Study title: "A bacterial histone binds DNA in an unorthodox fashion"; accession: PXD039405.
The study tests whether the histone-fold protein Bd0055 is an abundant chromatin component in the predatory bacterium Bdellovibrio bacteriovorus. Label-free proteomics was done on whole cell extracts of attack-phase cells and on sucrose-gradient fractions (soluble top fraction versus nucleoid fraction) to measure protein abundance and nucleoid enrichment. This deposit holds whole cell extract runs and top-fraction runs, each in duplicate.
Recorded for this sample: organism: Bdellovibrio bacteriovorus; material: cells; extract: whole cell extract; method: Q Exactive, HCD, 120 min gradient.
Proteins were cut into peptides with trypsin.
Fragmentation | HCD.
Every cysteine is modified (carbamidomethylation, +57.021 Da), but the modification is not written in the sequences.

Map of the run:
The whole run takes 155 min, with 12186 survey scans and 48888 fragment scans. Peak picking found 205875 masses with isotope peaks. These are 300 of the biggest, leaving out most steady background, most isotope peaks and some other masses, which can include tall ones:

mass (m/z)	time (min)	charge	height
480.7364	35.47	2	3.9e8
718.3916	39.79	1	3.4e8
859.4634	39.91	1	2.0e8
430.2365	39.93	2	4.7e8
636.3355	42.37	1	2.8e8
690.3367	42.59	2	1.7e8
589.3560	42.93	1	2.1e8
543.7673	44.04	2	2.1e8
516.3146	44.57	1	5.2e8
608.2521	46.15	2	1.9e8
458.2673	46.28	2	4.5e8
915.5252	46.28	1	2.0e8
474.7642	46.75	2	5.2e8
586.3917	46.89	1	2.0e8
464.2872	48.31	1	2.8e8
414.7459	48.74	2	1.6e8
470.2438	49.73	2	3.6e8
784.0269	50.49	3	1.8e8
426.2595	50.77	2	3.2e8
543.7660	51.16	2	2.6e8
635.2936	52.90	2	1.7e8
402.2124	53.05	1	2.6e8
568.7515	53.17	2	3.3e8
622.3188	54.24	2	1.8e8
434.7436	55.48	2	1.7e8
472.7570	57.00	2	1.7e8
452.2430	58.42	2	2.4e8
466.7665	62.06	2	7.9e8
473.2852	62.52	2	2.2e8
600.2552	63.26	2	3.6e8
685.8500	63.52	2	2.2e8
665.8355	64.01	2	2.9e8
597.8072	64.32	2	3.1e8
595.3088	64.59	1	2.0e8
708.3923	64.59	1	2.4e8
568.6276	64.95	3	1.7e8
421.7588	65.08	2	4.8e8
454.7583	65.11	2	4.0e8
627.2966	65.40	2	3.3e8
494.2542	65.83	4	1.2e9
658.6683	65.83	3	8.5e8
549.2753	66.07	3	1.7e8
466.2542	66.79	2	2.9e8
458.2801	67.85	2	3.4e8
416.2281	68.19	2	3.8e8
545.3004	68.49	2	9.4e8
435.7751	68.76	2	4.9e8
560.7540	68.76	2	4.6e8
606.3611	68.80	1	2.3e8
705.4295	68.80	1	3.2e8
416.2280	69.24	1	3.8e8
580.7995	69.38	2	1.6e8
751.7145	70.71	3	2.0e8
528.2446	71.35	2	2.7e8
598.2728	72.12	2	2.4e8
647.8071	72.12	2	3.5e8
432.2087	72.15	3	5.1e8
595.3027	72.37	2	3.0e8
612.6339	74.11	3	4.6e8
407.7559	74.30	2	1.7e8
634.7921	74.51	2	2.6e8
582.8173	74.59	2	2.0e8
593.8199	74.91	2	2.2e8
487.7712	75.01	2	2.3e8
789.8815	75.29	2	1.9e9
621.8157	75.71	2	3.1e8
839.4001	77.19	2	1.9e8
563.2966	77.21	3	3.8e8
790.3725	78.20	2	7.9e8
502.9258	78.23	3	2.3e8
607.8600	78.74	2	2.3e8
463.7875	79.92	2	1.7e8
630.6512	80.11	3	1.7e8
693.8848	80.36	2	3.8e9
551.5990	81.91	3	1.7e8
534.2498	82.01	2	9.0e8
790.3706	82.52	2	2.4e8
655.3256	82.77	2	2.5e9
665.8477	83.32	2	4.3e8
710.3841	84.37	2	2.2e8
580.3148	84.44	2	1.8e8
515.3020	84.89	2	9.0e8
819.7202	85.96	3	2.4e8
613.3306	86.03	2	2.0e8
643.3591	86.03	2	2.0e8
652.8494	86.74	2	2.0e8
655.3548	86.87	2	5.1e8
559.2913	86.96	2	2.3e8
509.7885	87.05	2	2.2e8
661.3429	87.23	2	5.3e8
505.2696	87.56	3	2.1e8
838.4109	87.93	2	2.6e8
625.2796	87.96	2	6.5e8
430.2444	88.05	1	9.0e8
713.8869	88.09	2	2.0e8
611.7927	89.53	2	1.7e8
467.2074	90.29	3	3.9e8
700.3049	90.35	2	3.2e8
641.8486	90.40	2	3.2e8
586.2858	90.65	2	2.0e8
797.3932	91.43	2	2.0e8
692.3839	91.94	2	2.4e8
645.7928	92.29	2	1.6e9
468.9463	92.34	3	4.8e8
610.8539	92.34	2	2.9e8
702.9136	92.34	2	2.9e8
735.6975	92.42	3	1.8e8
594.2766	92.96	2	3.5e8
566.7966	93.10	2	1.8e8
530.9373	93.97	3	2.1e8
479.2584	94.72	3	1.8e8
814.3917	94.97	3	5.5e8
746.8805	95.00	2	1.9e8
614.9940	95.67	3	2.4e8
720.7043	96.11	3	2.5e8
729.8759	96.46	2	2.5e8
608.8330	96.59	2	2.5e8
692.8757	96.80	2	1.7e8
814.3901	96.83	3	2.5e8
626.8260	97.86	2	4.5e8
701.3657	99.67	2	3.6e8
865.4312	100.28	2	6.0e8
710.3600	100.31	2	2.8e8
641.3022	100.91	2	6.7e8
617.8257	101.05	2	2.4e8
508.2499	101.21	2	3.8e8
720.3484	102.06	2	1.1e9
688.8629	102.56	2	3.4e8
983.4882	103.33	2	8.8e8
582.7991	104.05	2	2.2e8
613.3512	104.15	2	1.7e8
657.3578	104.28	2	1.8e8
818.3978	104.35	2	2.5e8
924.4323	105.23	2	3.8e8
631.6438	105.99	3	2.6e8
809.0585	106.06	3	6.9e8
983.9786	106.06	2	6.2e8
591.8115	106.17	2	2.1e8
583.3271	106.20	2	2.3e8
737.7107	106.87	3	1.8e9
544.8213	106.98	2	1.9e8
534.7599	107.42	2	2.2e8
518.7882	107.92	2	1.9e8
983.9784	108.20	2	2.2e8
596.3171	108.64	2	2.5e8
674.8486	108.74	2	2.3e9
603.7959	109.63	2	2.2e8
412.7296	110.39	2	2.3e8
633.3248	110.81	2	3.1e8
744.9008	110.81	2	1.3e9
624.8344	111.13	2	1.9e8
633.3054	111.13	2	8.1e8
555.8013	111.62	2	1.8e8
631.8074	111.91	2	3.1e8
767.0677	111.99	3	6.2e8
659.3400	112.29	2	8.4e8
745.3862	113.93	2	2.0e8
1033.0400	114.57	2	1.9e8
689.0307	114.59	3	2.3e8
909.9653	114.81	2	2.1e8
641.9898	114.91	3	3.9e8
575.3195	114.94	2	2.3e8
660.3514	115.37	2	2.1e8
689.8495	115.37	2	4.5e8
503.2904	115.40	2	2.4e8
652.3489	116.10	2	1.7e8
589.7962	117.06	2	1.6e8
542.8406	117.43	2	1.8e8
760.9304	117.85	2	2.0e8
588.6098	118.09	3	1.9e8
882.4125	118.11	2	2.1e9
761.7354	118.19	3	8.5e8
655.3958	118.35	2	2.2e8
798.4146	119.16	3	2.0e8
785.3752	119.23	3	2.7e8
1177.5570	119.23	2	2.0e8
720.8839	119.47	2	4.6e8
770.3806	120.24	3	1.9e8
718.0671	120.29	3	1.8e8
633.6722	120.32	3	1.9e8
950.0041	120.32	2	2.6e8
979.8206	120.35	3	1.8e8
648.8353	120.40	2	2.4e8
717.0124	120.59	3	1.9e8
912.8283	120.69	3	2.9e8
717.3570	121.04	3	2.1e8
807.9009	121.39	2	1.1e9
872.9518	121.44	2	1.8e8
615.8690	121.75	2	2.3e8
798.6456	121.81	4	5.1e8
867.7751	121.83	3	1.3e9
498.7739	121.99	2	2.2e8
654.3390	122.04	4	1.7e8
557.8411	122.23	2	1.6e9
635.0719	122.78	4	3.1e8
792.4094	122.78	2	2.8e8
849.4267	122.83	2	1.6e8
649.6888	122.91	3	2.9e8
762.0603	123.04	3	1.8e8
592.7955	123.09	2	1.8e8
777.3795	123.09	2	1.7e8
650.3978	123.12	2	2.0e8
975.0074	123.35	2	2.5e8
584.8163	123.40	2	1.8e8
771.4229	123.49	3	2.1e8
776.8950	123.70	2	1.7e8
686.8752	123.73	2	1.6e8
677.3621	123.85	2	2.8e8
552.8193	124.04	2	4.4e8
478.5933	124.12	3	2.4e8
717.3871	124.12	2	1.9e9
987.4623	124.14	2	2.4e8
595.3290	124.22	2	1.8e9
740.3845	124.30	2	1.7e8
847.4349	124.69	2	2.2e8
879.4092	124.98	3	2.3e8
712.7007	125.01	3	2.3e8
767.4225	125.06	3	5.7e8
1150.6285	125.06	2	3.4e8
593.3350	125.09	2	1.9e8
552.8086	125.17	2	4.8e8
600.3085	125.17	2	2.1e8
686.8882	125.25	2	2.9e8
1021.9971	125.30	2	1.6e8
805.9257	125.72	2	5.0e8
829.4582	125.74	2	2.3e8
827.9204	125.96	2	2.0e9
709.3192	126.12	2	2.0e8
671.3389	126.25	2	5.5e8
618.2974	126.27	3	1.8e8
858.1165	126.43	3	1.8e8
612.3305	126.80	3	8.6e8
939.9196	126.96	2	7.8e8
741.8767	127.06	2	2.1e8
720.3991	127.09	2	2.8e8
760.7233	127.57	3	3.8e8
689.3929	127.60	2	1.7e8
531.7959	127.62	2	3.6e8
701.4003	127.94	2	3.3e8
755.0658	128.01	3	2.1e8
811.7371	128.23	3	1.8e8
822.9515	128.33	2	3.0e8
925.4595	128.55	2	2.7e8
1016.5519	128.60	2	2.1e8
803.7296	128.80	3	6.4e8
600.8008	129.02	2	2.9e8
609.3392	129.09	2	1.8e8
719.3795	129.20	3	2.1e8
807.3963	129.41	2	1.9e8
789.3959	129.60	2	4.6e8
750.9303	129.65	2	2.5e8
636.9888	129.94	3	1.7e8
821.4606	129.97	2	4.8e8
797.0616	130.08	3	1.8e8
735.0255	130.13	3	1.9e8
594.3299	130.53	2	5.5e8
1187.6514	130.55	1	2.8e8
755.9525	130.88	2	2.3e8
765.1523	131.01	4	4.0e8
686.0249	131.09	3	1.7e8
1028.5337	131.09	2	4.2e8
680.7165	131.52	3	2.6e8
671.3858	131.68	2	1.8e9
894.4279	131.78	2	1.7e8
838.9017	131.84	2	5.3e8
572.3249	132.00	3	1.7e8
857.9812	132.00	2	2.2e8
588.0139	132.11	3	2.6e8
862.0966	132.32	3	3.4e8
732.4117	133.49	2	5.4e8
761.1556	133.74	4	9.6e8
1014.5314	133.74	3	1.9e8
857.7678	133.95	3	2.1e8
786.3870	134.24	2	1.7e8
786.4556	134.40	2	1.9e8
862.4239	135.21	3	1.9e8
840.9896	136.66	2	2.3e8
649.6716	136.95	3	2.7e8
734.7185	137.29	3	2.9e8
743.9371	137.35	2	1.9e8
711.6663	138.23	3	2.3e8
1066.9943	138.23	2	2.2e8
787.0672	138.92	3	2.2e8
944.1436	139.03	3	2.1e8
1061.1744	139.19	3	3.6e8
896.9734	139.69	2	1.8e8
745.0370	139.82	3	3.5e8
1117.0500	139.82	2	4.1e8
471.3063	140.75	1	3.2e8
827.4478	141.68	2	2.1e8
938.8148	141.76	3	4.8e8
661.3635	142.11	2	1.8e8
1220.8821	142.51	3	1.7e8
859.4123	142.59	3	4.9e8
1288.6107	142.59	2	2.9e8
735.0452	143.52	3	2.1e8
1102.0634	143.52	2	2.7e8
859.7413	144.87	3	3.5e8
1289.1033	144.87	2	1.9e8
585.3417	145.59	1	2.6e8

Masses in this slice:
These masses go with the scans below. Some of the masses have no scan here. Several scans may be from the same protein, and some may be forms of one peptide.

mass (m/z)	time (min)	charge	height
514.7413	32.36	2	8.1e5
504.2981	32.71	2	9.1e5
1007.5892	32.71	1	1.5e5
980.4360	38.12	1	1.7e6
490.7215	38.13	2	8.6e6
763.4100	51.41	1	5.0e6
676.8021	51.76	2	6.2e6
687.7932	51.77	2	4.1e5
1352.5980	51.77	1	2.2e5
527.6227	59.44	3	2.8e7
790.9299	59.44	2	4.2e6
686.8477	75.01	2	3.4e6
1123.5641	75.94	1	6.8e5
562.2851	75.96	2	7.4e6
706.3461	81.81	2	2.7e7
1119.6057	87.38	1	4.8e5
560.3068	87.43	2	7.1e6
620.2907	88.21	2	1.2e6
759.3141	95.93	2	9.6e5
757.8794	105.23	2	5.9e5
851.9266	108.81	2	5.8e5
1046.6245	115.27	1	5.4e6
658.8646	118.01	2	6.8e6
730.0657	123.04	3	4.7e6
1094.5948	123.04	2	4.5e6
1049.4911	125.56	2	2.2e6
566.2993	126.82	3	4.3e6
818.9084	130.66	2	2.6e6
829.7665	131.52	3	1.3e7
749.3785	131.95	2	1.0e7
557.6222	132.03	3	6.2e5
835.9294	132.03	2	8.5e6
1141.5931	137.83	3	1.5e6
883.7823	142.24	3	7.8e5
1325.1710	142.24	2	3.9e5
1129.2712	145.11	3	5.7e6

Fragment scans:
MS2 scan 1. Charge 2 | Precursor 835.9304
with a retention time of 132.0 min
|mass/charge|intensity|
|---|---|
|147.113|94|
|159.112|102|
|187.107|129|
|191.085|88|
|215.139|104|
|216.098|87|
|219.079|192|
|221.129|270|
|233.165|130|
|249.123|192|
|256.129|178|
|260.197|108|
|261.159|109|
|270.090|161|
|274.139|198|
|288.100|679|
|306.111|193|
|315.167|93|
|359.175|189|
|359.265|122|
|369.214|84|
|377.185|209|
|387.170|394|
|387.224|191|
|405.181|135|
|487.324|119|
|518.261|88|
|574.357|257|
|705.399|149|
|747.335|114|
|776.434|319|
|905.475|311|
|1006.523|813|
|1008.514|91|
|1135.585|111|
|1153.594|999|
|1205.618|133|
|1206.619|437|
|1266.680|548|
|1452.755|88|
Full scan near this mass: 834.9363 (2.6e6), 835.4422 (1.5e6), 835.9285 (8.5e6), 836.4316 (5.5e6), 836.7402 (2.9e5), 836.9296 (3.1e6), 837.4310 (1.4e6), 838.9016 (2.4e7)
Interpreted peaks: 147.113 [y(1) +K]; 260.197 [y(2) +L]; 359.265 [y(3) +V]; 487.324 [y(4) +Q]; 574.357 [y(5) +S]; 705.399 [y(6) +M]; 776.434 [y(7) +A]; 905.475 [y(8) +E]; 1006.523 [y(9) +T]; 1153.594 [y(10) +F]; 1266.680 [y(11) +L]; 219.079 [b(2) +MS]; 306.111 [b(3) +S]; 405.181 [b(4) +V]; 518.261 [b(5) +L]; 1135.585 [y(10)-H2O]; 288.100 [b(3)-H2O]; 387.170 [b(4)-H2O]; 191.085 [a(2)]; 377.185 [a(4)]; 159.112 [int(SV-CO)]; 187.107 [int(SV)]; 216.098 [int(SQ)]; 221.129 [int(FT-CO)]; 233.165 [int(LF-CO)]; 249.123 [int(FT)]; 256.129 [int(SSV-H2O)]; 261.159 [int(LF)]; 274.139 [int(SSV)]; 315.167 [int(SQV)]; 387.224 [int(SSVL)]
Candidates:
- MSSVLFTEAMSQVLK: 0.99

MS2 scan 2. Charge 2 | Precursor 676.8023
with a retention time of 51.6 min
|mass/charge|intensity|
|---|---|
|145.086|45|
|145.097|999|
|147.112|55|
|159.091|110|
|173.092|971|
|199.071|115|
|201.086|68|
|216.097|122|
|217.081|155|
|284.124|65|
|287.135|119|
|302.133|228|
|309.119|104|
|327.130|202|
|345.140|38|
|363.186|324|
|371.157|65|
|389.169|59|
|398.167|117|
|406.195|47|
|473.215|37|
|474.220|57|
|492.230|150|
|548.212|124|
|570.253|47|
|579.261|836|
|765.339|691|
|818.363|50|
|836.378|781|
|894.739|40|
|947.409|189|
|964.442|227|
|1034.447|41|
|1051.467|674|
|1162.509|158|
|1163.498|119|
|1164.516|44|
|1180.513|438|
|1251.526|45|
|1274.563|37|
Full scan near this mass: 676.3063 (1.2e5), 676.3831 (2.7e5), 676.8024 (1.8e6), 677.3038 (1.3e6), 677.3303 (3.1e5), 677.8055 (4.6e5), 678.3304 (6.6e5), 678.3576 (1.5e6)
Interpreted peaks: 147.112 [y(1) +K]; 363.186 [y(3) +SE]; 492.230 [y(4) +E]; 579.261 [y(5) +S]; 765.339 [y(6) +W]; 836.378 [y(7) +A]; 964.442 [y(8) +Q]; 1051.467 [y(9) +S]; 1180.513 [y(10) +E]; 1251.526 [y(11) +A]; 173.092 [b(2) +TA]; 302.133 [b(3) +E]; 389.169 [b(4) +S]; 474.220 [y(4)-H2O]; 818.363 [y(7)-H2O]; 947.409 [y(8)-NH3]; 1034.447 [y(9)-NH3]; 1162.509 [y(10)-H2O]; 1163.498 [y(10)-NH3]; 284.124 [b(3)-H2O]; 371.157 [b(4)-H2O]; 570.253 [b(6)-H2O]; 145.097 [a(2)]; 199.071 [int(ES-H2O)]; 201.086 [int(AE)]; 216.097 [int(SQ)]; 217.081 [int(ES)]; 287.135 [int(SQA)]; 327.130 [int(ESQ-H2O)]; 345.140 [int(ESQ)]; 473.215 [int(SQAW)]; 159.091 [imm(W)]
Candidates:
- TAESQAWSESEK: 0.99

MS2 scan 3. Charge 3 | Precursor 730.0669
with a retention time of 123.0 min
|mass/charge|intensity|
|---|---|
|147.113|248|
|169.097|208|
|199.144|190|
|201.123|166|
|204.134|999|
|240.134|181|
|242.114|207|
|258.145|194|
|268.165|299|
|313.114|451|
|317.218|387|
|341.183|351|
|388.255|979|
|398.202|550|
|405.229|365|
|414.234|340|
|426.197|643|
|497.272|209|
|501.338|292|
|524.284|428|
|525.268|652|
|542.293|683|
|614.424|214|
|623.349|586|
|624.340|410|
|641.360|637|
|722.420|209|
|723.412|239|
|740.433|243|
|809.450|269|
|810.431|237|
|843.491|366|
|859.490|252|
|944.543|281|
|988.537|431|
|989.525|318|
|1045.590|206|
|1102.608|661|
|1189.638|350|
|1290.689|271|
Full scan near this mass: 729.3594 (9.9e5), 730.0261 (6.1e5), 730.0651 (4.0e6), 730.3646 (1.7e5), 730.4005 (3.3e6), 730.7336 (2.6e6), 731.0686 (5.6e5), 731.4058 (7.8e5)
Interpreted peaks: 147.113 [y(1) +K]; 204.134 [y(2) +G]; 317.218 [y(3) +L]; 388.255 [y(4) +A]; 501.338 [y(5) +I]; 614.424 [y(6) +L]; 843.491 [y(8) +ND]; 944.543 [y(9) +T]; 1045.590 [y(10) +T]; 1102.608 [y(11) +G]; 1189.638 [y(12) +S]; 1290.689 [y(13) +T]; 542.293 [b(6)]; 641.360 [b(7) +V]; 740.433 [b(8) +V]; 313.114 [b(4)-NH3]; 426.197 [b(5)-NH3]; 524.284 [b(6)-H2O]; 525.268 [b(6)-NH3]; 623.349 [b(7)-H2O]; 624.340 [b(7)-NH3]; 722.420 [b(8)-H2O]; 809.450 [b(9)-H2O]; 810.431 [b(9)-NH3]; 199.144 [int(VV)]; 240.134 [int(SGL-H2O)]; 258.145 [int(SGL)]
Candidates:
- QGSGLVVVSATSGTTNDLIALGK: 0.99

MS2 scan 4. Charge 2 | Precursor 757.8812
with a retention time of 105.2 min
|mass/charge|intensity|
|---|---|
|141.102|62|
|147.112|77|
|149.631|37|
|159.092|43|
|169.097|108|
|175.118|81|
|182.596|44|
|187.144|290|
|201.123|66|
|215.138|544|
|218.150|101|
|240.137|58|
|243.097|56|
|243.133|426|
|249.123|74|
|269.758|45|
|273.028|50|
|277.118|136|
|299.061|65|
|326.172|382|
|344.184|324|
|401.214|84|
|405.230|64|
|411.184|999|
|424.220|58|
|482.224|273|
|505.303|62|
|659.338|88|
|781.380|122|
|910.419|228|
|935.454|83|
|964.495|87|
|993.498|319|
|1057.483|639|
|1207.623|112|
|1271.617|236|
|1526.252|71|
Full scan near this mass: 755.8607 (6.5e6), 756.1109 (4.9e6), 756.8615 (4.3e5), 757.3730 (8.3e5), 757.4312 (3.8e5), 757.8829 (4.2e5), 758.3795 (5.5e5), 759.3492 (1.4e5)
Interpreted peaks: 147.112 [y(1) +K]; 218.150 [y(2) +A]; 505.303 [y(5) +SSL]; 781.380 [y(7) +EM(ox)]; 910.419 [y(8) +E]; 1057.483 [y(9) +F]; 1271.617 [y(11) +TL]; 243.133 [b(2) +LE]; 344.184 [b(3) +T]; 201.123 [y(2)-NH3]; 1207.623 [y(11)-CH4SO]; 326.172 [b(3)-H2O]; 215.138 [a(2)]; 249.123 [int(FE-CO)]; 277.118 [int(FE)]
Candidates:
- LETLFEEM(ox)SSLAK with an M+1 precursor: 0.99

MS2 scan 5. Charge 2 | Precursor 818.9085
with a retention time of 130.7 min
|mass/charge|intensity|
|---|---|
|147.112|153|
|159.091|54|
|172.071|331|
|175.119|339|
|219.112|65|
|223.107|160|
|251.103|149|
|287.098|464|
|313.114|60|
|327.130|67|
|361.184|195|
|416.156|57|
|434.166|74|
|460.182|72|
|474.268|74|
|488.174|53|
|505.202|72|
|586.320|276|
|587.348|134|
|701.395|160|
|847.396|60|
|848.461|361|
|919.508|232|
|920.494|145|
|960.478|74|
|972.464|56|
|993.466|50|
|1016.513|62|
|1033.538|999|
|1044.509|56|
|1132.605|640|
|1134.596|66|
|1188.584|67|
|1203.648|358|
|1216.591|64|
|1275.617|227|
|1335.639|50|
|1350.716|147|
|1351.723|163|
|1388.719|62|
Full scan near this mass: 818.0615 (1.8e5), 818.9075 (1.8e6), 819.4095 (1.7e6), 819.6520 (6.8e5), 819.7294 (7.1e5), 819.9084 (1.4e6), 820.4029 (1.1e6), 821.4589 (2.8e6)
Interpreted peaks: 175.119 [y(1) +R]; 361.184 [y(3) +AD]; 474.268 [y(4) +I]; 587.348 [y(5) +L]; 701.395 [y(6) +N]; 848.461 [y(7) +F]; 919.508 [y(8) +A]; 1033.538 [y(9) +N]; 1132.605 [y(10) +V]; 1203.648 [y(11) +A]; 1350.716 [y(12) +F]; 172.071 [b(2) +NG]; 287.098 [b(3) +D]; 434.166 [b(4) +F]; 505.202 [b(5) +A]; 1016.513 [y(9)-NH3]; 416.156 [b(4)-H2O]; 488.174 [b(5)-NH3]; 219.112 [int(FA)]; 1351.723 [y(12) iso1]
Candidates:
- NGDFAVNAFNLIADR: 0.99

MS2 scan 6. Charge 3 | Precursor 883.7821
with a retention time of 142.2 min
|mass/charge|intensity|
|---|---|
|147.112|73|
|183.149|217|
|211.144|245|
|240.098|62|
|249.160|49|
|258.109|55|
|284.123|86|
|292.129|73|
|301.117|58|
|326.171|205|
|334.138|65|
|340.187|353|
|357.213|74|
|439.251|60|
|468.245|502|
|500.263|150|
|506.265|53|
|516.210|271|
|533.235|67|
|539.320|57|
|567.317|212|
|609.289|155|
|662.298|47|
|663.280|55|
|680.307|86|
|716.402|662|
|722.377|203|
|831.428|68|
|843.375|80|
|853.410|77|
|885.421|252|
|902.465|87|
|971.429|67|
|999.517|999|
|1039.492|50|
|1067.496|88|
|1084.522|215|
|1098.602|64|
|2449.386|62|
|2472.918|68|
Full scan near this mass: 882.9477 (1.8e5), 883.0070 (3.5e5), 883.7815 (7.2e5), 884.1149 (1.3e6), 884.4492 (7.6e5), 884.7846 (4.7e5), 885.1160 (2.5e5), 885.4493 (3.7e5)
Interpreted peaks: 147.112 [y(1) +K]; 506.265 [y(4) +DLM]; 716.402 [y(6) +PL]; 831.428 [y(7) +D]; 902.465 [y(8) +A]; 999.517 [y(9) +P]; 500.263 [y(9)(2+)]; 1098.602 [y(10) +V]; 533.235 [b(5)]; 680.307 [b(6) +F]; 843.375 [b(7) +Y]; 971.429 [b(8) +Q]; 1084.522 [b(9) +I]; 516.210 [b(5)-NH3]; 662.298 [b(6)-H2O]; 663.280 [b(6)-NH3]; 1067.496 [b(9)-NH3]; 183.149 [int(IP-CO)]; 211.144 [int(IP)]; 240.098 [int(EQ-H2O)]; 258.109 [int(EQ)]; 284.123 [int(PAD)]; 292.129 [int(YQ)]; 326.171 [int(DPL)]; 334.138 [int(FAD)]; 340.187 [int(PLE)]; 468.245 [int(PLEQ)]; 567.317 [int(PLEQV)]; 609.289 [int(PADPLD)]
Candidates:
- QAFADFYQIPLEQVPADPLDLMK: 0.99

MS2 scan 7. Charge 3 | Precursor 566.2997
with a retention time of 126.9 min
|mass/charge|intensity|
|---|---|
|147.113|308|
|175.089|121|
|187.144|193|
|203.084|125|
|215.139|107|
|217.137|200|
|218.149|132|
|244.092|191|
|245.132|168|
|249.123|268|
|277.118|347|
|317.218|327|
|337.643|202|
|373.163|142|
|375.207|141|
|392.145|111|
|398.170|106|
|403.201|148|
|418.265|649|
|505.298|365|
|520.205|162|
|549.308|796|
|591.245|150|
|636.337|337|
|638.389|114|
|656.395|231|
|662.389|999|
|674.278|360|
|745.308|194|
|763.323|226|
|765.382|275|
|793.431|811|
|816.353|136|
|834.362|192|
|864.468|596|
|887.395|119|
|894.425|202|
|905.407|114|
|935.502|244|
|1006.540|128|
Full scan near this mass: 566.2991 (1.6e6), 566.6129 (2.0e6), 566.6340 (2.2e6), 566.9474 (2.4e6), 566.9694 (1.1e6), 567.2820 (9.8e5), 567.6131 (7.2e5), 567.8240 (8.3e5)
Interpreted peaks: 147.113 [y(1) +K]; 218.149 [y(2) +A]; 418.265 [y(4) +SL]; 505.298 [y(5) +S]; 636.337 [y(6) +M]; 765.382 [y(7) +E]; 894.425 [y(8) +E]; 656.395 [b(6)]; 638.389 [b(6)-H2O]
Candidates:
- VKLDSLFEEMSSLAK: 0.55
- AKLETLFEEMSSLAK: 0.35
Looks chimeric with: FEDQATAAAMLMTGIK (3+, m/z 566.61): 277.118 [b(2)]; 317.218 [y(3)]; 392.145 [b(3)]; 520.205 [b(4)]; 549.308 [y(5)]; 662.389 [y(6)]; 763.323 [b(7)]; 793.431 [y(7)]; 834.362 [b(8)]; 864.468 [y(8)]; 935.502 [y(9)]; 1006.540 [y(10)]

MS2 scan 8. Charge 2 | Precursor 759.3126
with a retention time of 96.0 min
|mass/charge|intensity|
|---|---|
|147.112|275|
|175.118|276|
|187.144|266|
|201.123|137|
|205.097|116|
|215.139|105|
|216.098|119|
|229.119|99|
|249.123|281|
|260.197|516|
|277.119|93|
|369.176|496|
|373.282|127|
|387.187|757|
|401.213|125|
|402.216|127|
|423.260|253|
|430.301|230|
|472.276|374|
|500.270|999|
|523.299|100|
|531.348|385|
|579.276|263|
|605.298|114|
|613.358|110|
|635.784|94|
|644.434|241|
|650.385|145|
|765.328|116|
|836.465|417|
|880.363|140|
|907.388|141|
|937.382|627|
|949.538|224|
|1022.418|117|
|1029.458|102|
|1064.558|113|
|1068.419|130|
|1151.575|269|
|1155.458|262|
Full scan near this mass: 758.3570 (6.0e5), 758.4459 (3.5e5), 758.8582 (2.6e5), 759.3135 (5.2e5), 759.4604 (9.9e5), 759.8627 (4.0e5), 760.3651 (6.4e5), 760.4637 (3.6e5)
Interpreted peaks: 175.118 [y(1) +R]; 579.276 [y(4) +CML]; 765.328 [y(6) +AD]; 880.363 [y(7) +D]; 937.382 [y(8) +G]; 1068.419 [y(9) +M]; 1155.458 [y(10) +S]; 205.097 [b(2) +FG]; 402.216 [y(3)-NH3]; 216.098 [int(GGT)]
Candidates:
- FGGTSMGDADCMLR: 0.99

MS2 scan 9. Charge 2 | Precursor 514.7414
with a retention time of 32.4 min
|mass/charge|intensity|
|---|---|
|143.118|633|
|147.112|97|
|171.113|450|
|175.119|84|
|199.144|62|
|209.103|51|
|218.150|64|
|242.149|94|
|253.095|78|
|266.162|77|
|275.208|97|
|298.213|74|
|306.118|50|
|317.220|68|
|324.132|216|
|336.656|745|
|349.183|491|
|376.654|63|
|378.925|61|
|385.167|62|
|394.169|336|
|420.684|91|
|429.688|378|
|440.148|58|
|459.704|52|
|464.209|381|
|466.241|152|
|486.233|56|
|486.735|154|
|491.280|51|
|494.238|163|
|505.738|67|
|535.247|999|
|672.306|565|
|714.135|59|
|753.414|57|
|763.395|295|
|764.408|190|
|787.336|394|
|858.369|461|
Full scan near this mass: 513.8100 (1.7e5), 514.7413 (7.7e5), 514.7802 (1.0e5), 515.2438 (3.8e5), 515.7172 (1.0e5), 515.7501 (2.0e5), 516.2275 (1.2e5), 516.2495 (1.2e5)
Interpreted peaks: 175.119 [y(1) +R]; 349.183 [y(3) +SS]; 464.209 [y(4) +D]; 535.247 [y(5) +A]; 672.306 [y(6) +H]; 336.656 [y(6)(2+)]; 787.336 [y(7) +D]; 394.169 [y(7)(2+)]; 858.369 [y(8) +A]; 429.688 [y(8)(2+)]; 486.233 [y(9)(2+) +L]; 171.113 [b(2) +GL]; 242.149 [b(3) +A]; 494.238 [b(5) +DH]; 385.167 [y(7)-H2O(2+)]; 420.684 [y(8)-H2O(2+)]; 143.118 [a(2)]; 466.241 [a(5)]; 505.738 [parent-H2O(2+)]; 209.103 [int(HA)]; 253.095 [int(DH)]; 324.132 [int(ADH)]
Candidates:
- GLADHADSSR: 0.99

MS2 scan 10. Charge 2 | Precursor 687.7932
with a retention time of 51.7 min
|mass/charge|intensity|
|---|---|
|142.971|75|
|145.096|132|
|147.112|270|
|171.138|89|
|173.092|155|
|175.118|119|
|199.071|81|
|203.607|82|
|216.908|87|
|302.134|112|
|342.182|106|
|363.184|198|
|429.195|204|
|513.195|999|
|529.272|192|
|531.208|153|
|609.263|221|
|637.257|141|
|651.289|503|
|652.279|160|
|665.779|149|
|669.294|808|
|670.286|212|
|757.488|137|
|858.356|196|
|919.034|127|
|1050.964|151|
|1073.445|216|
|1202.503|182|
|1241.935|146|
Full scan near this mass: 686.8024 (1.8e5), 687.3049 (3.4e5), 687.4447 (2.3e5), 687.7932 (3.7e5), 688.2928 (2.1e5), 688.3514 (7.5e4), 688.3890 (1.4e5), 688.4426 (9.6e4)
Against scan 2, the neutral mass is about 21.98 Da heavier. Shared peaks include scan 2's b(2), b(3), y(1) and y(3). Moved by the same mass: scan 2's y(7) to 858.356, y(9) to 1073.445, y(10) to 1202.503.
Interpreted peaks: 147.112 [y(1) +K]; 363.184 [y(3) +SE]; 858.356 [y(7)]; 1073.445 [y(9) +SQ]; 1202.503 [y(10) +E]; 637.257 [y(11)(2+) +A]; 173.092 [b(2) +TA]; 302.134 [b(3) +E]; 145.096 [a(2)]
Candidates:
- TAESQAWSESEK, carrying a sodium ion in place of a proton (+21.982 Da) at an undetermined site: 0.90

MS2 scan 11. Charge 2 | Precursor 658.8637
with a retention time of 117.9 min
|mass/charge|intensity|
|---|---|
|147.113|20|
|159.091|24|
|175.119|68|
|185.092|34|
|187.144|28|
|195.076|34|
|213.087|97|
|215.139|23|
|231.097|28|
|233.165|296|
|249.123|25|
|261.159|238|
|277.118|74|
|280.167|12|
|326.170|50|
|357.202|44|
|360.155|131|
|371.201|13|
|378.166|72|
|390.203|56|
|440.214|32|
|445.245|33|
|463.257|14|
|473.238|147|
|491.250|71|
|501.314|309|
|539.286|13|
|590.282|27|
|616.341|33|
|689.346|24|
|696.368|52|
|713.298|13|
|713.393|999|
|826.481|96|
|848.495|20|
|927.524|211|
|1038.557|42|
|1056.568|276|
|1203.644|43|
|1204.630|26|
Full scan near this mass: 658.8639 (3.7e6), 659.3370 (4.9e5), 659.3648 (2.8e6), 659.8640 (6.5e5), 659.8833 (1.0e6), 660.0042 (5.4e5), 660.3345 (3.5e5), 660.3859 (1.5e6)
Interpreted peaks: 175.119 [y(1) +R]; 501.314 [y(4) +INV]; 616.341 [y(5) +D]; 713.393 [y(6) +P]; 357.202 [y(6)(2+)]; 826.481 [y(7) +I]; 927.524 [y(8) +T]; 1056.568 [y(9) +E]; 1203.644 [y(10) +F]; 261.159 [b(2) +IF]; 390.203 [b(3) +E]; 491.250 [b(4) +T]; 371.201 [y(3)-NH3]; 696.368 [y(6)-NH3]; 1038.557 [y(9)-H2O]; 473.238 [b(4)-H2O]; 233.165 [a(2)]; 463.257 [a(4)]; 185.092 [int(PD-CO)]; 187.144 [int(TI-CO)]; 213.087 [int(PD)]; 215.139 [int(TI)]; 231.097 [int(ET)]; 249.123 [int(FE-CO)]; 277.118 [int(FE)]; 326.170 [int(IPD)]; 360.155 [int(FET-H2O)]; 378.166 [int(FET)]; 440.214 [int(PDIN)]; 539.286 [int(PDINV)]
Candidates:
- IFETIPDINVR: 0.99

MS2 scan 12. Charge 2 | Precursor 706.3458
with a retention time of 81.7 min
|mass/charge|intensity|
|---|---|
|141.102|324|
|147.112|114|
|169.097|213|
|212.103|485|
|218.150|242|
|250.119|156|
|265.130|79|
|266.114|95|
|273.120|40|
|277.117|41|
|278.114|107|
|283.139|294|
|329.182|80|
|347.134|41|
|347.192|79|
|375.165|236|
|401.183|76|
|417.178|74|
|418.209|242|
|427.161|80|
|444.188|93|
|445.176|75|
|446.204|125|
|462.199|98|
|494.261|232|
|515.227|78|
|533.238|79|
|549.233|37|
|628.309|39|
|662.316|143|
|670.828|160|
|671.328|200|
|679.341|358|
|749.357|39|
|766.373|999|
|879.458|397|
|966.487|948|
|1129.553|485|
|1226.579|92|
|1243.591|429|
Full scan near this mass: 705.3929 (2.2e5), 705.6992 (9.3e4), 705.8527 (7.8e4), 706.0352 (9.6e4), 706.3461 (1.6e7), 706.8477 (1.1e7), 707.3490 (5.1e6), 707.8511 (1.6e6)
Interpreted peaks: 147.112 [y(1) +K]; 218.150 [y(2) +A]; 347.192 [y(3) +E]; 494.261 [y(4) +F]; 679.341 [y(6) +GQ]; 766.373 [y(7) +S]; 879.458 [y(8) +I]; 966.487 [y(9) +S]; 1129.553 [y(10) +Y]; 1243.591 [y(11) +N]; 670.828 [y(12)(2+) +P]; 169.097 [b(2) +AP]; 283.139 [b(3) +N]; 446.204 [b(4) +Y]; 533.238 [b(5) +S]; 329.182 [y(3)-H2O]; 662.316 [y(6)-NH3]; 1226.579 [y(11)-NH3]; 265.130 [b(3)-H2O]; 266.114 [b(3)-NH3]; 515.227 [b(5)-H2O]; 628.309 [b(6)-H2O]; 141.102 [a(2)]; 418.209 [a(4)]; 212.103 [int(PN)]; 250.119 [int(NY-CO)]; 273.120 [int(SGQ)]; 277.117 [int(FE)]; 278.114 [int(NY)]; 375.165 [int(PNY)]; 462.199 [int(PNYS)]; 671.328 [y(12)(2+) iso1]
Candidates:
- APNYSISGQFEAK: 0.99

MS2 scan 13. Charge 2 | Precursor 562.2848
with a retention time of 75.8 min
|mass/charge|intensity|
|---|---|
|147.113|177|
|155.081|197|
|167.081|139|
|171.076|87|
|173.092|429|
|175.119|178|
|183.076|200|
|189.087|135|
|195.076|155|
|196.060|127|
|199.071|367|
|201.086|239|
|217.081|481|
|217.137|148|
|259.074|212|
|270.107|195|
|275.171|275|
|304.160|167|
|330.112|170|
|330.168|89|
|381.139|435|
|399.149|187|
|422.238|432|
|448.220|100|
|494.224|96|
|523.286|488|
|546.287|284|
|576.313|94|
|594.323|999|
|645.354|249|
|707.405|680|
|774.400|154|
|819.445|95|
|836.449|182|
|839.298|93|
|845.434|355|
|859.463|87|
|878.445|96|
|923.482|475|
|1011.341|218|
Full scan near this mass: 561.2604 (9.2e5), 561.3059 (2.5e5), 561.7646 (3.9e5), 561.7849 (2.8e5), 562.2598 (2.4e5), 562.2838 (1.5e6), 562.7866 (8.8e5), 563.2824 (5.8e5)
Interpreted peaks: 147.113 [y(1) +K]; 275.171 [y(3) +GA]; 422.238 [y(4) +F]; 523.286 [y(5) +T]; 594.323 [y(6) +A]; 707.405 [y(7) +L]; 836.449 [y(8) +E]; 923.482 [y(9) +S]; 201.086 [b(2) +EA]; 576.313 [y(6)-H2O]; 183.076 [b(2)-H2O]; 270.107 [b(3)-H2O]; 399.149 [b(4)-H2O]; 173.092 [a(2)]; 189.087 [int(SE-CO)]; 199.071 [int(SE-H2O)]; 217.081 [int(SE)]; 330.168 [int(SEL)]
Candidates:
- EASELATFGAK: 0.99
Looks chimeric with: EM(ox)AEVLEER (2+, m/z 561.26): 175.119 [y(1)]; 304.160 [y(2)]; 546.287 [y(4)]; 645.354 [y(5)]; 774.400 [y(6)]; 845.434 [y(7)]

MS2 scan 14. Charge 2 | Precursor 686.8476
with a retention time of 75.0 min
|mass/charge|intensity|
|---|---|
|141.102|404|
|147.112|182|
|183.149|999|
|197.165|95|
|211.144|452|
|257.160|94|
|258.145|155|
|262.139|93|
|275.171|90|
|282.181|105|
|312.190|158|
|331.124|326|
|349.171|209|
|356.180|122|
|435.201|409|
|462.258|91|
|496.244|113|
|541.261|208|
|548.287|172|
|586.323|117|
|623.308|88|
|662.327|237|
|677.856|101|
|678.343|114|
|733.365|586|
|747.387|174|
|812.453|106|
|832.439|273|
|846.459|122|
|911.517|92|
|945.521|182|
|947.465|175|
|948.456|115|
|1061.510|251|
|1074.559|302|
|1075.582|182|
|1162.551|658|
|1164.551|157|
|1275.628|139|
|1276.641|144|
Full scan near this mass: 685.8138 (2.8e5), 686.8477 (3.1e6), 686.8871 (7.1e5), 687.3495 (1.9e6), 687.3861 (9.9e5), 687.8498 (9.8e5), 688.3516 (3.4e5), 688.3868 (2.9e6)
Interpreted peaks: 147.112 [y(1) +K]; 275.171 [y(2) +Q]; 435.201 [y(3) +C]; 548.287 [y(4) +L]; 662.327 [y(5) +N]; 733.365 [y(6) +A]; 832.439 [y(7) +V]; 947.465 [y(8) +D]; 1061.510 [y(9) +N]; 1162.551 [y(10) +T]; 1275.628 [y(11) +L]; 211.144 [b(2) +PL]; 312.190 [b(3) +T]; 541.261 [b(5) +ND]; 257.160 [y(2)-H2O]; 258.145 [y(2)-NH3]; 623.308 [b(6)-NH3]; 183.149 [a(2)]; 331.124 [int(TND)]; 1276.641 [y(11) iso1]
Candidates:
- PLTNDVANLCQK: 0.99

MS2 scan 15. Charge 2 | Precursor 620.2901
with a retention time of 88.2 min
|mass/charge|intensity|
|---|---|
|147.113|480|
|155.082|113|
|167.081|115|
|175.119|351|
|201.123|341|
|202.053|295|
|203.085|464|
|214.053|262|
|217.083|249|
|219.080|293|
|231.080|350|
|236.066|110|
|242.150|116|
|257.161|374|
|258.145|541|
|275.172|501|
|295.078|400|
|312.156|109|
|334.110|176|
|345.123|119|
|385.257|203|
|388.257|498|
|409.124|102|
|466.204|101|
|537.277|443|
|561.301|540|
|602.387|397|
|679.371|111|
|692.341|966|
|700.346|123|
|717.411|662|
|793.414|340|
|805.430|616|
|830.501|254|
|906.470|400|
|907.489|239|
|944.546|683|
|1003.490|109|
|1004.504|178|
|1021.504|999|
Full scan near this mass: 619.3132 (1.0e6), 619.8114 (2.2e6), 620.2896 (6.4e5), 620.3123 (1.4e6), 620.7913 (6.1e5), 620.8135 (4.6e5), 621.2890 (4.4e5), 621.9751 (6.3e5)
Interpreted peaks: 175.119 [y(1) +R]; 561.301 [y(5)]; 692.341 [y(6) +M]; 805.430 [y(7) +L]; 906.470 [y(8) +T]; 1021.504 [y(9) +D]; 219.080 [b(2) +AM(ox)]; 334.110 [b(3) +D]; 1003.490 [y(9)-H2O]; 155.082 [b(2)-CH4SO]; 258.145 [int(SLG)]
Candidates:
- AM(ox)DTLMSLGER: 0.99

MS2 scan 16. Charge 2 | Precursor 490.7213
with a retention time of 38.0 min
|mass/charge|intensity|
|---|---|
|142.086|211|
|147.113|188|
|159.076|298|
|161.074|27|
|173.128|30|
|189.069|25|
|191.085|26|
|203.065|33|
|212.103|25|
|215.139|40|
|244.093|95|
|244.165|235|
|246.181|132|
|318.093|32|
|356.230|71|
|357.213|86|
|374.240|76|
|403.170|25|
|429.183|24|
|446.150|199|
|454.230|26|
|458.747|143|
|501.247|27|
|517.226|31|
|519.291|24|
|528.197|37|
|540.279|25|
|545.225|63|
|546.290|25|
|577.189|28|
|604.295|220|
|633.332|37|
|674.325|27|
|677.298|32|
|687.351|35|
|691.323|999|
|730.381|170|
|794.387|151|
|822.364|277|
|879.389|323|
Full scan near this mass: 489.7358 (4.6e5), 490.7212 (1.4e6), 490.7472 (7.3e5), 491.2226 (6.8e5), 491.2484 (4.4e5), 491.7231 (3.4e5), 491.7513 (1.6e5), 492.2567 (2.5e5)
Interpreted peaks: 147.113 [y(1) +K]; 246.181 [y(2) +V]; 374.240 [y(3) +Q]; 604.295 [y(5) +DD]; 691.323 [y(6) +S]; 822.364 [y(7) +M]; 879.389 [y(8) +G]; 159.076 [b(2) +TG]; 356.230 [y(3)-H2O]; 357.213 [y(3)-NH3]; 403.170 [y(7)-NH3(2+)]; 161.074 [int(GM-CO)]; 189.069 [int(GM)]; 203.065 [int(SD)]; 244.093 [int(DQ)]; 318.093 [int(SDD)]; 446.150 [int(SDDQ)]
Candidates:
- TGMSDDQVK: 0.99

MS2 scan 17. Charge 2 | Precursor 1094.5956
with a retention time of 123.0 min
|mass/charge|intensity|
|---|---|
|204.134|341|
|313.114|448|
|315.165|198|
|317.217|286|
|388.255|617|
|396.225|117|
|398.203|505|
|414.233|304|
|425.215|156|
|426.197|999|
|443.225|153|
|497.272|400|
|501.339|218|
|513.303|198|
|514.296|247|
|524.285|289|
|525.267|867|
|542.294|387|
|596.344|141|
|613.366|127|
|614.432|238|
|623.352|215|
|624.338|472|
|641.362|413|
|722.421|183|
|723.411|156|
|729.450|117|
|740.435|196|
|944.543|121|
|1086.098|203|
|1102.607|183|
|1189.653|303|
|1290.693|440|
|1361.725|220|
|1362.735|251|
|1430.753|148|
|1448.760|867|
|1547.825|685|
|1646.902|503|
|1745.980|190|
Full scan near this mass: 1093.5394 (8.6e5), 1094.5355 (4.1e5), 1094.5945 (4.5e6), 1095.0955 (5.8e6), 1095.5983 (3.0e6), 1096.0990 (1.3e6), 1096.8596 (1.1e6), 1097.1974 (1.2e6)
The same neutral mass as scan 3, at another charge and at about the same time. Shared peaks include that scan's y(2), y(3), y(4), y(5), y(9), y(11), y(12) and y(13).
Interpreted peaks: 204.134 [y(2) +GK]; 317.217 [y(3) +L]; 388.255 [y(4) +A]; 501.339 [y(5) +I]; 729.450 [y(7) +DL]; 944.543 [y(9) +TN]; 1102.607 [y(11) +GT]; 1189.653 [y(12) +S]; 1290.693 [y(13) +T]; 1361.725 [y(14) +A]; 1448.760 [y(15) +S]; 1547.825 [y(16) +V]; 1646.902 [y(17) +V]; 1745.980 [y(18) +V]; 443.225 [b(5)]; 542.294 [b(6) +V]; 641.362 [b(7) +V]; 740.435 [b(8) +V]; 1430.753 [y(15)-H2O]; 313.114 [b(4)-NH3]; 425.215 [b(5)-H2O]; 426.197 [b(5)-NH3]; 524.285 [b(6)-H2O]; 525.267 [b(6)-NH3]; 623.352 [b(7)-H2O]; 624.338 [b(7)-NH3]; 722.421 [b(8)-H2O]; 723.411 [b(8)-NH3]; 514.296 [a(6)]; 613.366 [a(7)]; 315.165 [int(GSGL)]; 1362.735 [y(14) iso1]
Candidates:
- QGSGLVVVSATSGTTNDLIALGK: 0.99

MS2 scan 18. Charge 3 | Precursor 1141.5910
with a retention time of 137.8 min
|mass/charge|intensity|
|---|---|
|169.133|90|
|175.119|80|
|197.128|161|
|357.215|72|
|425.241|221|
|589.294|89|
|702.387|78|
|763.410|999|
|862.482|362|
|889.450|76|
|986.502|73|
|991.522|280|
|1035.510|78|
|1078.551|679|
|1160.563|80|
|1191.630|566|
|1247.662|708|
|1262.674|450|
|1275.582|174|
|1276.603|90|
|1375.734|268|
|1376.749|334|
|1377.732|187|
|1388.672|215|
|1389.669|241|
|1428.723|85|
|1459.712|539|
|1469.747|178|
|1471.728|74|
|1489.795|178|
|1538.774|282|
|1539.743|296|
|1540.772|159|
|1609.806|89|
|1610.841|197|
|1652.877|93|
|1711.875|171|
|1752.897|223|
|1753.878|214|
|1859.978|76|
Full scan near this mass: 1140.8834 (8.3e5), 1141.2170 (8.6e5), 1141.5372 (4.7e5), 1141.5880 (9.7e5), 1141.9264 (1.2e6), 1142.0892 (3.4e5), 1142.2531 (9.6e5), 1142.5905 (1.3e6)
Interpreted peaks: 175.119 [y(1) +R]; 763.410 [y(7)]; 862.482 [y(8) +V]; 991.522 [y(9) +E]; 1078.551 [y(10) +S]; 1191.630 [y(11) +L]; 1262.674 [y(12) +A]; 1375.734 [y(13) +L]; 1489.795 [y(14) +N]; 1652.877 [y(15) +Y]; 357.215 [b(3) +KLD]; 1160.563 [b(11)]; 1275.582 [b(12) +D]; 1388.672 [b(13) +I]; 1459.712 [b(14) +A]; 1539.743 [b(29)(2+)]; 1538.774 [b(15)-H2O]; 1752.897 [b(17)-H2O]; 1753.878 [b(17)-NH3]; 1711.875 [parent(2+)]; 169.133 [int(VP-CO)]; 197.128 [int(VP)]; 589.294 [int(PTLYN)]; 702.387 [int(PTLYNL)]; 1376.749 [y(13) iso1]; 1389.669 [b(13) iso1]
Candidates:
- KLDPESFGSQADIAPTLYNLALSEVPYSALGR: 0.99

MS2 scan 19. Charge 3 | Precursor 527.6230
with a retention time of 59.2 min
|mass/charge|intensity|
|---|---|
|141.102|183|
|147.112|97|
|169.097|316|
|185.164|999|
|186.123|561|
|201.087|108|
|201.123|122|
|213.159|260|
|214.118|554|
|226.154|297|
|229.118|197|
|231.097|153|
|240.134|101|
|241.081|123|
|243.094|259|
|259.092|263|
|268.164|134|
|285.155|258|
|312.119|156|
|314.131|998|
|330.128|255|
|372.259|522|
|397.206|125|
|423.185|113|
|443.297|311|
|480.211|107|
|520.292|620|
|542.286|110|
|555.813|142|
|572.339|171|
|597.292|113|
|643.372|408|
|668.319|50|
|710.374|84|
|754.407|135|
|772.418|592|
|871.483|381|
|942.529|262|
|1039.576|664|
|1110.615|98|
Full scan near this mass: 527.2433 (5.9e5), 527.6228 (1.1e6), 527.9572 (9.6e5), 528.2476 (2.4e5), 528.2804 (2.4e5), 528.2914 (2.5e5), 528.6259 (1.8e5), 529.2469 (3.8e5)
Interpreted peaks: 147.112 [y(1) +K]; 372.259 [y(3) +PK]; 443.297 [y(4) +A]; 572.339 [y(5) +E]; 643.372 [y(6) +A]; 772.418 [y(7) +E]; 871.483 [y(8) +V]; 942.529 [y(9) +A]; 1039.576 [y(10) +P]; 520.292 [y(10)(2+)]; 1110.615 [y(11) +A]; 555.813 [y(11)(2+)]; 213.159 [b(2) +LV]; 542.286 [b(5) +EEA]; 710.374 [b(7) +PA]; 754.407 [y(7)-H2O]; 185.164 [a(2)]; 141.102 [int(AP-CO)]; 169.097 [int(AP)]; 201.087 [int(EA)]; 201.123 [int(VE-CO)]; 226.154 [int(PK)]; 229.118 [int(VE)]; 231.097 [int(EE-CO)]; 240.134 [int(APA)]; 241.081 [int(EE-H2O)]; 259.092 [int(EE)]; 268.164 [int(PAV)]; 312.119 [int(EEA-H2O)]; 330.128 [int(EEA)]; 397.206 [int(PAVE)]
Candidates:
- LVEEAPAVEAEAPKK: 0.99

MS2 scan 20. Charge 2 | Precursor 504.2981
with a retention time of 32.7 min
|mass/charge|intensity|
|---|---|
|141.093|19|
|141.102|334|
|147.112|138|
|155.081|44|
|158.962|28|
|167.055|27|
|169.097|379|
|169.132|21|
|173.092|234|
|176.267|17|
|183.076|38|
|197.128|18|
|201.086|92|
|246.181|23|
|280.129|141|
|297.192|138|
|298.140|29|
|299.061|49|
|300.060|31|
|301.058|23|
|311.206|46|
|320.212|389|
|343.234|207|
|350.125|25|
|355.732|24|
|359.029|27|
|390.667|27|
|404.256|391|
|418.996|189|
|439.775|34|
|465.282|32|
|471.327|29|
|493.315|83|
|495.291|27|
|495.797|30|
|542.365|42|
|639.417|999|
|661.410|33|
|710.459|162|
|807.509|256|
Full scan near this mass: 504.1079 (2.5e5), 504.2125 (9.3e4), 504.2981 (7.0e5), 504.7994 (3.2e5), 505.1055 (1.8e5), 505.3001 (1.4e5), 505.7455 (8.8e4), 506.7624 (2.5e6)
Interpreted peaks: 147.112 [y(1) +K]; 246.181 [y(2) +V]; 343.234 [y(3) +P]; 471.327 [y(4) +K]; 542.365 [y(5) +A]; 639.417 [y(6) +P]; 320.212 [y(6)(2+)]; 710.459 [y(7) +A]; 355.732 [y(7)(2+)]; 807.509 [y(8) +P]; 404.256 [y(8)(2+)]; 439.775 [y(9)(2+) +A]; 201.086 [b(2) +EA]; 298.140 [b(3) +P]; 183.076 [b(2)-H2O]; 280.129 [b(3)-H2O]; 173.092 [a(2)]; 495.291 [parent-H2O(2+)]; 141.102 [int(AP-CO)]; 169.097 [int(AP)]; 169.132 [int(PV-CO)]; 197.128 [int(PV)]; 297.192 [int(PAK)]; 465.282 [int(PAPAK)]; 493.315 [int(PAKPV)]; 495.797 [parent-H2O(2+) iso1]
Candidates:
- EAPAPAKPVK: 0.99

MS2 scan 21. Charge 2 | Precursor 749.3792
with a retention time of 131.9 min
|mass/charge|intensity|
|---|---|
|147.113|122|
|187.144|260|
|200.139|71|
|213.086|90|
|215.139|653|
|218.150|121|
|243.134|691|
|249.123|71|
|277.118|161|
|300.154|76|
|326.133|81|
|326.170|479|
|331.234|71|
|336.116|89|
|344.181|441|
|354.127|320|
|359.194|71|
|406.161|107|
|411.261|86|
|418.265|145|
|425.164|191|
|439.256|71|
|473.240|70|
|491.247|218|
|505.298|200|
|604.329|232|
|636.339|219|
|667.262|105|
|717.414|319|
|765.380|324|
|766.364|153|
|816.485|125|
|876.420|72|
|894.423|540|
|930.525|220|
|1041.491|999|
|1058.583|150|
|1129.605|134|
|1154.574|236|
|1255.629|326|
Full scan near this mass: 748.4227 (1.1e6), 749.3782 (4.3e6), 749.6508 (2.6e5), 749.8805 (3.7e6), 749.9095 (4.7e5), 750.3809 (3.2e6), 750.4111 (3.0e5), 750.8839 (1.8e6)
Interpreted peaks: 147.113 [y(1) +K]; 218.150 [y(2) +A]; 331.234 [y(3) +L]; 418.265 [y(4) +S]; 505.298 [y(5) +S]; 636.339 [y(6) +M]; 765.380 [y(7) +E]; 894.423 [y(8) +E]; 1041.491 [y(9) +F]; 1154.574 [y(10) +L]; 1255.629 [y(11) +T]; 243.134 [b(2) +LE]; 344.181 [b(3) +T]; 604.329 [b(5) +LF]; 200.139 [y(2)-H2O]; 876.420 [y(8)-H2O]; 326.170 [b(3)-H2O]; 439.256 [b(4)-H2O]; 215.139 [a(2)]; 249.123 [int(FE-CO)]; 277.118 [int(FE)]; 359.194 [int(SSLA)]; 406.161 [int(FEE)]; 491.247 [int(ETLF)]
Candidates:
- LETLFEEMSSLAK: 0.99

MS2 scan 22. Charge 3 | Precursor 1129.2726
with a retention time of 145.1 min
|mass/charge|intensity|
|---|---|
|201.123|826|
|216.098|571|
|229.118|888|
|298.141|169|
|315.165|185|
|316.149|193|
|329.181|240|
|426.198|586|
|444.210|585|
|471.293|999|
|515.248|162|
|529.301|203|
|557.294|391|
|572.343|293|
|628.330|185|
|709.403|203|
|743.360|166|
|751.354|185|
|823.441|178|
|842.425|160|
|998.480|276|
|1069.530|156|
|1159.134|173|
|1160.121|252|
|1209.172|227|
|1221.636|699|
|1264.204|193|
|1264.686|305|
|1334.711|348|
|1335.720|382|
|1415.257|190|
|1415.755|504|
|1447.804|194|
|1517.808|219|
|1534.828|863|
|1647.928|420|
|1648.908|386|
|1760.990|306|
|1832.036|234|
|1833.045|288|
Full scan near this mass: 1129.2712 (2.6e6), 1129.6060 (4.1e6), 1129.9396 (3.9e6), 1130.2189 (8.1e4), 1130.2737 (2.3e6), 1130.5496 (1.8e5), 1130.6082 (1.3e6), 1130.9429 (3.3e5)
Interpreted peaks: 471.293 [y(5)]; 572.343 [y(6) +T]; 709.403 [y(7) +H]; 823.441 [y(8) +N]; 1221.636 [y(12)]; 1334.711 [y(13) +I]; 1447.804 [y(14) +L]; 1534.828 [y(15) +S]; 1647.928 [y(16) +I]; 1760.990 [y(17) +L]; 1832.036 [y(18) +A]; 1159.134 [y(22)(2+)]; 1415.257 [y(27)(2+)]; 229.118 [b(2) +DL]; 316.149 [b(3) +S]; 444.210 [b(4) +Q]; 557.294 [b(5) +I]; 628.330 [b(6) +A]; 743.360 [b(7) +D]; 842.425 [b(8) +V]; 1517.808 [y(15)-NH3]; 298.141 [b(3)-H2O]; 426.198 [b(4)-H2O]; 201.123 [a(2)]; 529.301 [a(5)]; 216.098 [int(SQ)]; 329.181 [int(LSQ)]; 1335.720 [y(13) iso1]; 1415.755 [y(27)(2+) iso1]; 1833.045 [y(18) iso1]
Candidates:
- DLSQIADVQVEENLALISLIGNNINHTPGLGK: 0.99

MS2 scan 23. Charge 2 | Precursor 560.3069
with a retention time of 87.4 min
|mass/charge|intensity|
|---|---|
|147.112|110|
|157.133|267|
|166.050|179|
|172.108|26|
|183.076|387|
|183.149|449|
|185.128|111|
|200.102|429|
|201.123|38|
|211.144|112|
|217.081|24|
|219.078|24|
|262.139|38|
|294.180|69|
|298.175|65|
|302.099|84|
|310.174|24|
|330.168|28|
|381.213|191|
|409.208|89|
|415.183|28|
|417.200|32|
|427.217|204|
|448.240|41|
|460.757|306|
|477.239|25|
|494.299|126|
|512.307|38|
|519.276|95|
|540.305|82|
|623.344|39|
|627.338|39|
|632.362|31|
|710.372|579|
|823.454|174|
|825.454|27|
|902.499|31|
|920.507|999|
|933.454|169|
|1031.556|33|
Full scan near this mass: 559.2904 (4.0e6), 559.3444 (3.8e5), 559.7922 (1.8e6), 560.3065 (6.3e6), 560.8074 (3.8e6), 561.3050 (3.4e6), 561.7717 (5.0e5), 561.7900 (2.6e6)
Interpreted peaks: 147.112 [y(1) +K]; 294.180 [y(2) +F]; 381.213 [y(3) +S]; 494.299 [y(4) +I]; 623.344 [y(5) +E]; 710.372 [y(6) +S]; 823.454 [y(7) +I]; 920.507 [y(8) +P]; 460.757 [y(8)(2+)]; 200.102 [b(2) +AQ]; 902.499 [y(8)-H2O]; 183.076 [b(2)-NH3]; 172.108 [a(2)]; 183.149 [int(PI-CO)]; 201.123 [int(IS)]; 211.144 [int(PI)]; 217.081 [int(SE)]; 298.175 [int(PIS)]; 330.168 [int(ISE)]; 417.200 [int(SEIS)]; 427.217 [int(PISE)]; 540.305 [int(PISEI)]; 627.338 [int(PISEIS)]
Candidates:
- AQPISEISFK: 0.99

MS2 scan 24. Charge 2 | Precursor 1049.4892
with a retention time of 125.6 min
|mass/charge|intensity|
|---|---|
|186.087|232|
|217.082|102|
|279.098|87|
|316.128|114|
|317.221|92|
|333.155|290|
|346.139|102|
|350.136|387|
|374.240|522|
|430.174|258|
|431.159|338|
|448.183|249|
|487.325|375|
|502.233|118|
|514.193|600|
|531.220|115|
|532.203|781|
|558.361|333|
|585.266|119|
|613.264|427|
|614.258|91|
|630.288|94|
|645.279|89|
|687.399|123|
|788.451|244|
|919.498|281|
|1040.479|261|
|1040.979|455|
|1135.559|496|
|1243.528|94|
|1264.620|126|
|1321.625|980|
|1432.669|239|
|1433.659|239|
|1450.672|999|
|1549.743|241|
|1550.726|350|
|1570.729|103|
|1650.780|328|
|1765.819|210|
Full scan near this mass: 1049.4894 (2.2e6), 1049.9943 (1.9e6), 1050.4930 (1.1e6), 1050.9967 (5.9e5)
Interpreted peaks: 317.221 [y(3) +GLK]; 374.240 [y(4) +G]; 487.325 [y(5) +L]; 558.361 [y(6) +A]; 687.399 [y(7) +E]; 788.451 [y(8) +T]; 919.498 [y(9) +M]; 1135.559 [y(11) +SE]; 1264.620 [y(12) +E]; 1321.625 [y(13) +G]; 1450.672 [y(14) +E]; 1549.743 [y(15) +V]; 1650.780 [y(16) +T]; 1765.819 [y(17) +D]; 186.087 [b(2) +QG]; 333.155 [b(3) +F]; 448.183 [b(4) +D]; 1432.669 [y(14)-H2O]; 1433.659 [y(14)-NH3]; 316.128 [b(3)-NH3]; 430.174 [b(4)-H2O]; 431.159 [b(4)-NH3]; 531.220 [b(5)-H2O]; 532.203 [b(5)-NH3]; 630.288 [b(6)-H2O]; 1040.479 [parent-H2O(2+)]; 1040.979 [parent-NH3(2+)]; 217.082 [int(DT)]
Candidates:
- QGFDTVEGESEMTEALGGLK: 0.99

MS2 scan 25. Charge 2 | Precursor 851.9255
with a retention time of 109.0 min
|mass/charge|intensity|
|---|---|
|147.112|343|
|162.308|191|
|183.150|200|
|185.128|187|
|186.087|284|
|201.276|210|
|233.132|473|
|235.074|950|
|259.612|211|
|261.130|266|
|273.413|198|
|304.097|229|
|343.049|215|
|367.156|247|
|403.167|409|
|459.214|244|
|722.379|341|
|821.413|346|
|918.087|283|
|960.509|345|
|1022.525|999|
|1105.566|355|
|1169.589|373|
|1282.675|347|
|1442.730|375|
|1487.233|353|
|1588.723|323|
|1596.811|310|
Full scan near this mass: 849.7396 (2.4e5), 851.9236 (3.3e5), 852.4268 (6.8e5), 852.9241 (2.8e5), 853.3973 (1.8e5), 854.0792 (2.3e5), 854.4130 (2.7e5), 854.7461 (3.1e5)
Interpreted peaks: 147.112 [y(1) +K]; 1022.525 [y(9)]; 1169.589 [y(10) +F]; 1282.675 [y(11) +L]; 235.074 [b(2) +M(ox)S]; 304.097 [b(3)-H2O]; 403.167 [b(4)-H2O]
Candidates:
- M(ox)SSVLFTEAM(ox)SQVLK: 0.90

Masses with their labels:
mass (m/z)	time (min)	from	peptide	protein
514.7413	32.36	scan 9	GLADHADSSR	Phosphoglycerol transferase (Q6MK39)
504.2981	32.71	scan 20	EAPAPAKPVK	Uncharacterized protein (Q6MPA7)
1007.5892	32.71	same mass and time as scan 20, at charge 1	EAPAPAKPVK	Uncharacterized protein (Q6MPA7)
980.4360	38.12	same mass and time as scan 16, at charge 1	TGMSDDQVK	Uncharacterized protein (Q6MPA7)
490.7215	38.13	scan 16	TGMSDDQVK	Uncharacterized protein (Q6MPA7)
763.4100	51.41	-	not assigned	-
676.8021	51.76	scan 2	TAESQAWSESEK	lysC
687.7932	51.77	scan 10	TAESQAWSESEK + a sodium ion in place of a proton (+21.982 Da) (site open)	lysC
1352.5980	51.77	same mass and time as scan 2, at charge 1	TAESQAWSESEK	lysC
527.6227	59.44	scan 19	LVEEAPAVEAEAPKK	Uncharacterized protein (Q6MPA7)
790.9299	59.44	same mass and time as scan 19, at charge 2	LVEEAPAVEAEAPKK	Uncharacterized protein (Q6MPA7)
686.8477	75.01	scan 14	PLTNDVANLCQK	lysC
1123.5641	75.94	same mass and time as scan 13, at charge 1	EASELATFGAK	lysC
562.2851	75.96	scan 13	EASELATFGAK	lysC
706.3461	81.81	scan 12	APNYSISGQFEAK	Uncharacterized protein (Q6MPA7)
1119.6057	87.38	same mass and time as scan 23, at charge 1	AQPISEISFK	lysC
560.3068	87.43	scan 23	AQPISEISFK	lysC
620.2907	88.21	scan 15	AM(ox)DTLMSLGER	lysC
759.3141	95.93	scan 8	FGGTSMGDADCMLR	lysC
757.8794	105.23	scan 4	LETLFEEM(ox)SSLAK with an M+1 precursor	lysC
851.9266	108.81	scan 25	M(ox)SSVLFTEAM(ox)SQVLK	lysC
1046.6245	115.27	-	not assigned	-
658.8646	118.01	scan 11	IFETIPDINVR	lysC
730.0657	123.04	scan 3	QGSGLVVVSATSGTTNDLIALGK	lysC
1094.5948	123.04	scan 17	QGSGLVVVSATSGTTNDLIALGK	lysC
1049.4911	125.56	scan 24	QGFDTVEGESEMTEALGGLK	Phosphoglycerol transferase (Q6MK39)
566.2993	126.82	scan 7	VKLDSLFEEMSSLAK (uncertain)	-
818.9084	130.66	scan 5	NGDFAVNAFNLIADR	Phosphoglycerol transferase (Q6MK39)
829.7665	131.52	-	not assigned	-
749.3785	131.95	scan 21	LETLFEEMSSLAK	lysC
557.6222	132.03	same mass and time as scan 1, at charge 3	MSSVLFTEAMSQVLK	lysC
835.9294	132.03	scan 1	MSSVLFTEAMSQVLK	lysC
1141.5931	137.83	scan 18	KLDPESFGSQADIAPTLYNLALSEVPYSALGR	Phosphoglycerol transferase (Q6MK39)
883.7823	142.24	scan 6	QAFADFYQIPLEQVPADPLDLMK	Phosphoglycerol transferase (Q6MK39)
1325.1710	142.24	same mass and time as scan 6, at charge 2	QAFADFYQIPLEQVPADPLDLMK	Phosphoglycerol transferase (Q6MK39)
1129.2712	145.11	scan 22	DLSQIADVQVEENLALISLIGNNINHTPGLGK	lysC

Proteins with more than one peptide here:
- Scans 1, 2, 3, 4, 8, 10, 11, 13, 14, 15, 17, 21, 22, 23 and 25: 11 peptides of Aspartokinase (lysC, Q6MRF3). These scans cover residues 9-22, 30-64, 90-102, 114-139, 167-178, 248-268, 377-408 and 410-420 of its 460 residues.
- Scans 5, 6, 9, 18 and 24: 5 peptides of Phosphoglycerol transferase (Bd2574, Q6MK39). These scans cover residues 292-314, 441-460, 597-628, 634-648 and 709-718 of its 718 residues.
- Scans 12, 16, 19 and 20: 4 peptides of Uncharacterized protein (Bd0952, Q6MPA7). These scans cover residues 73-82, 110-124, 133-141 and 154-166 of its 205 residues.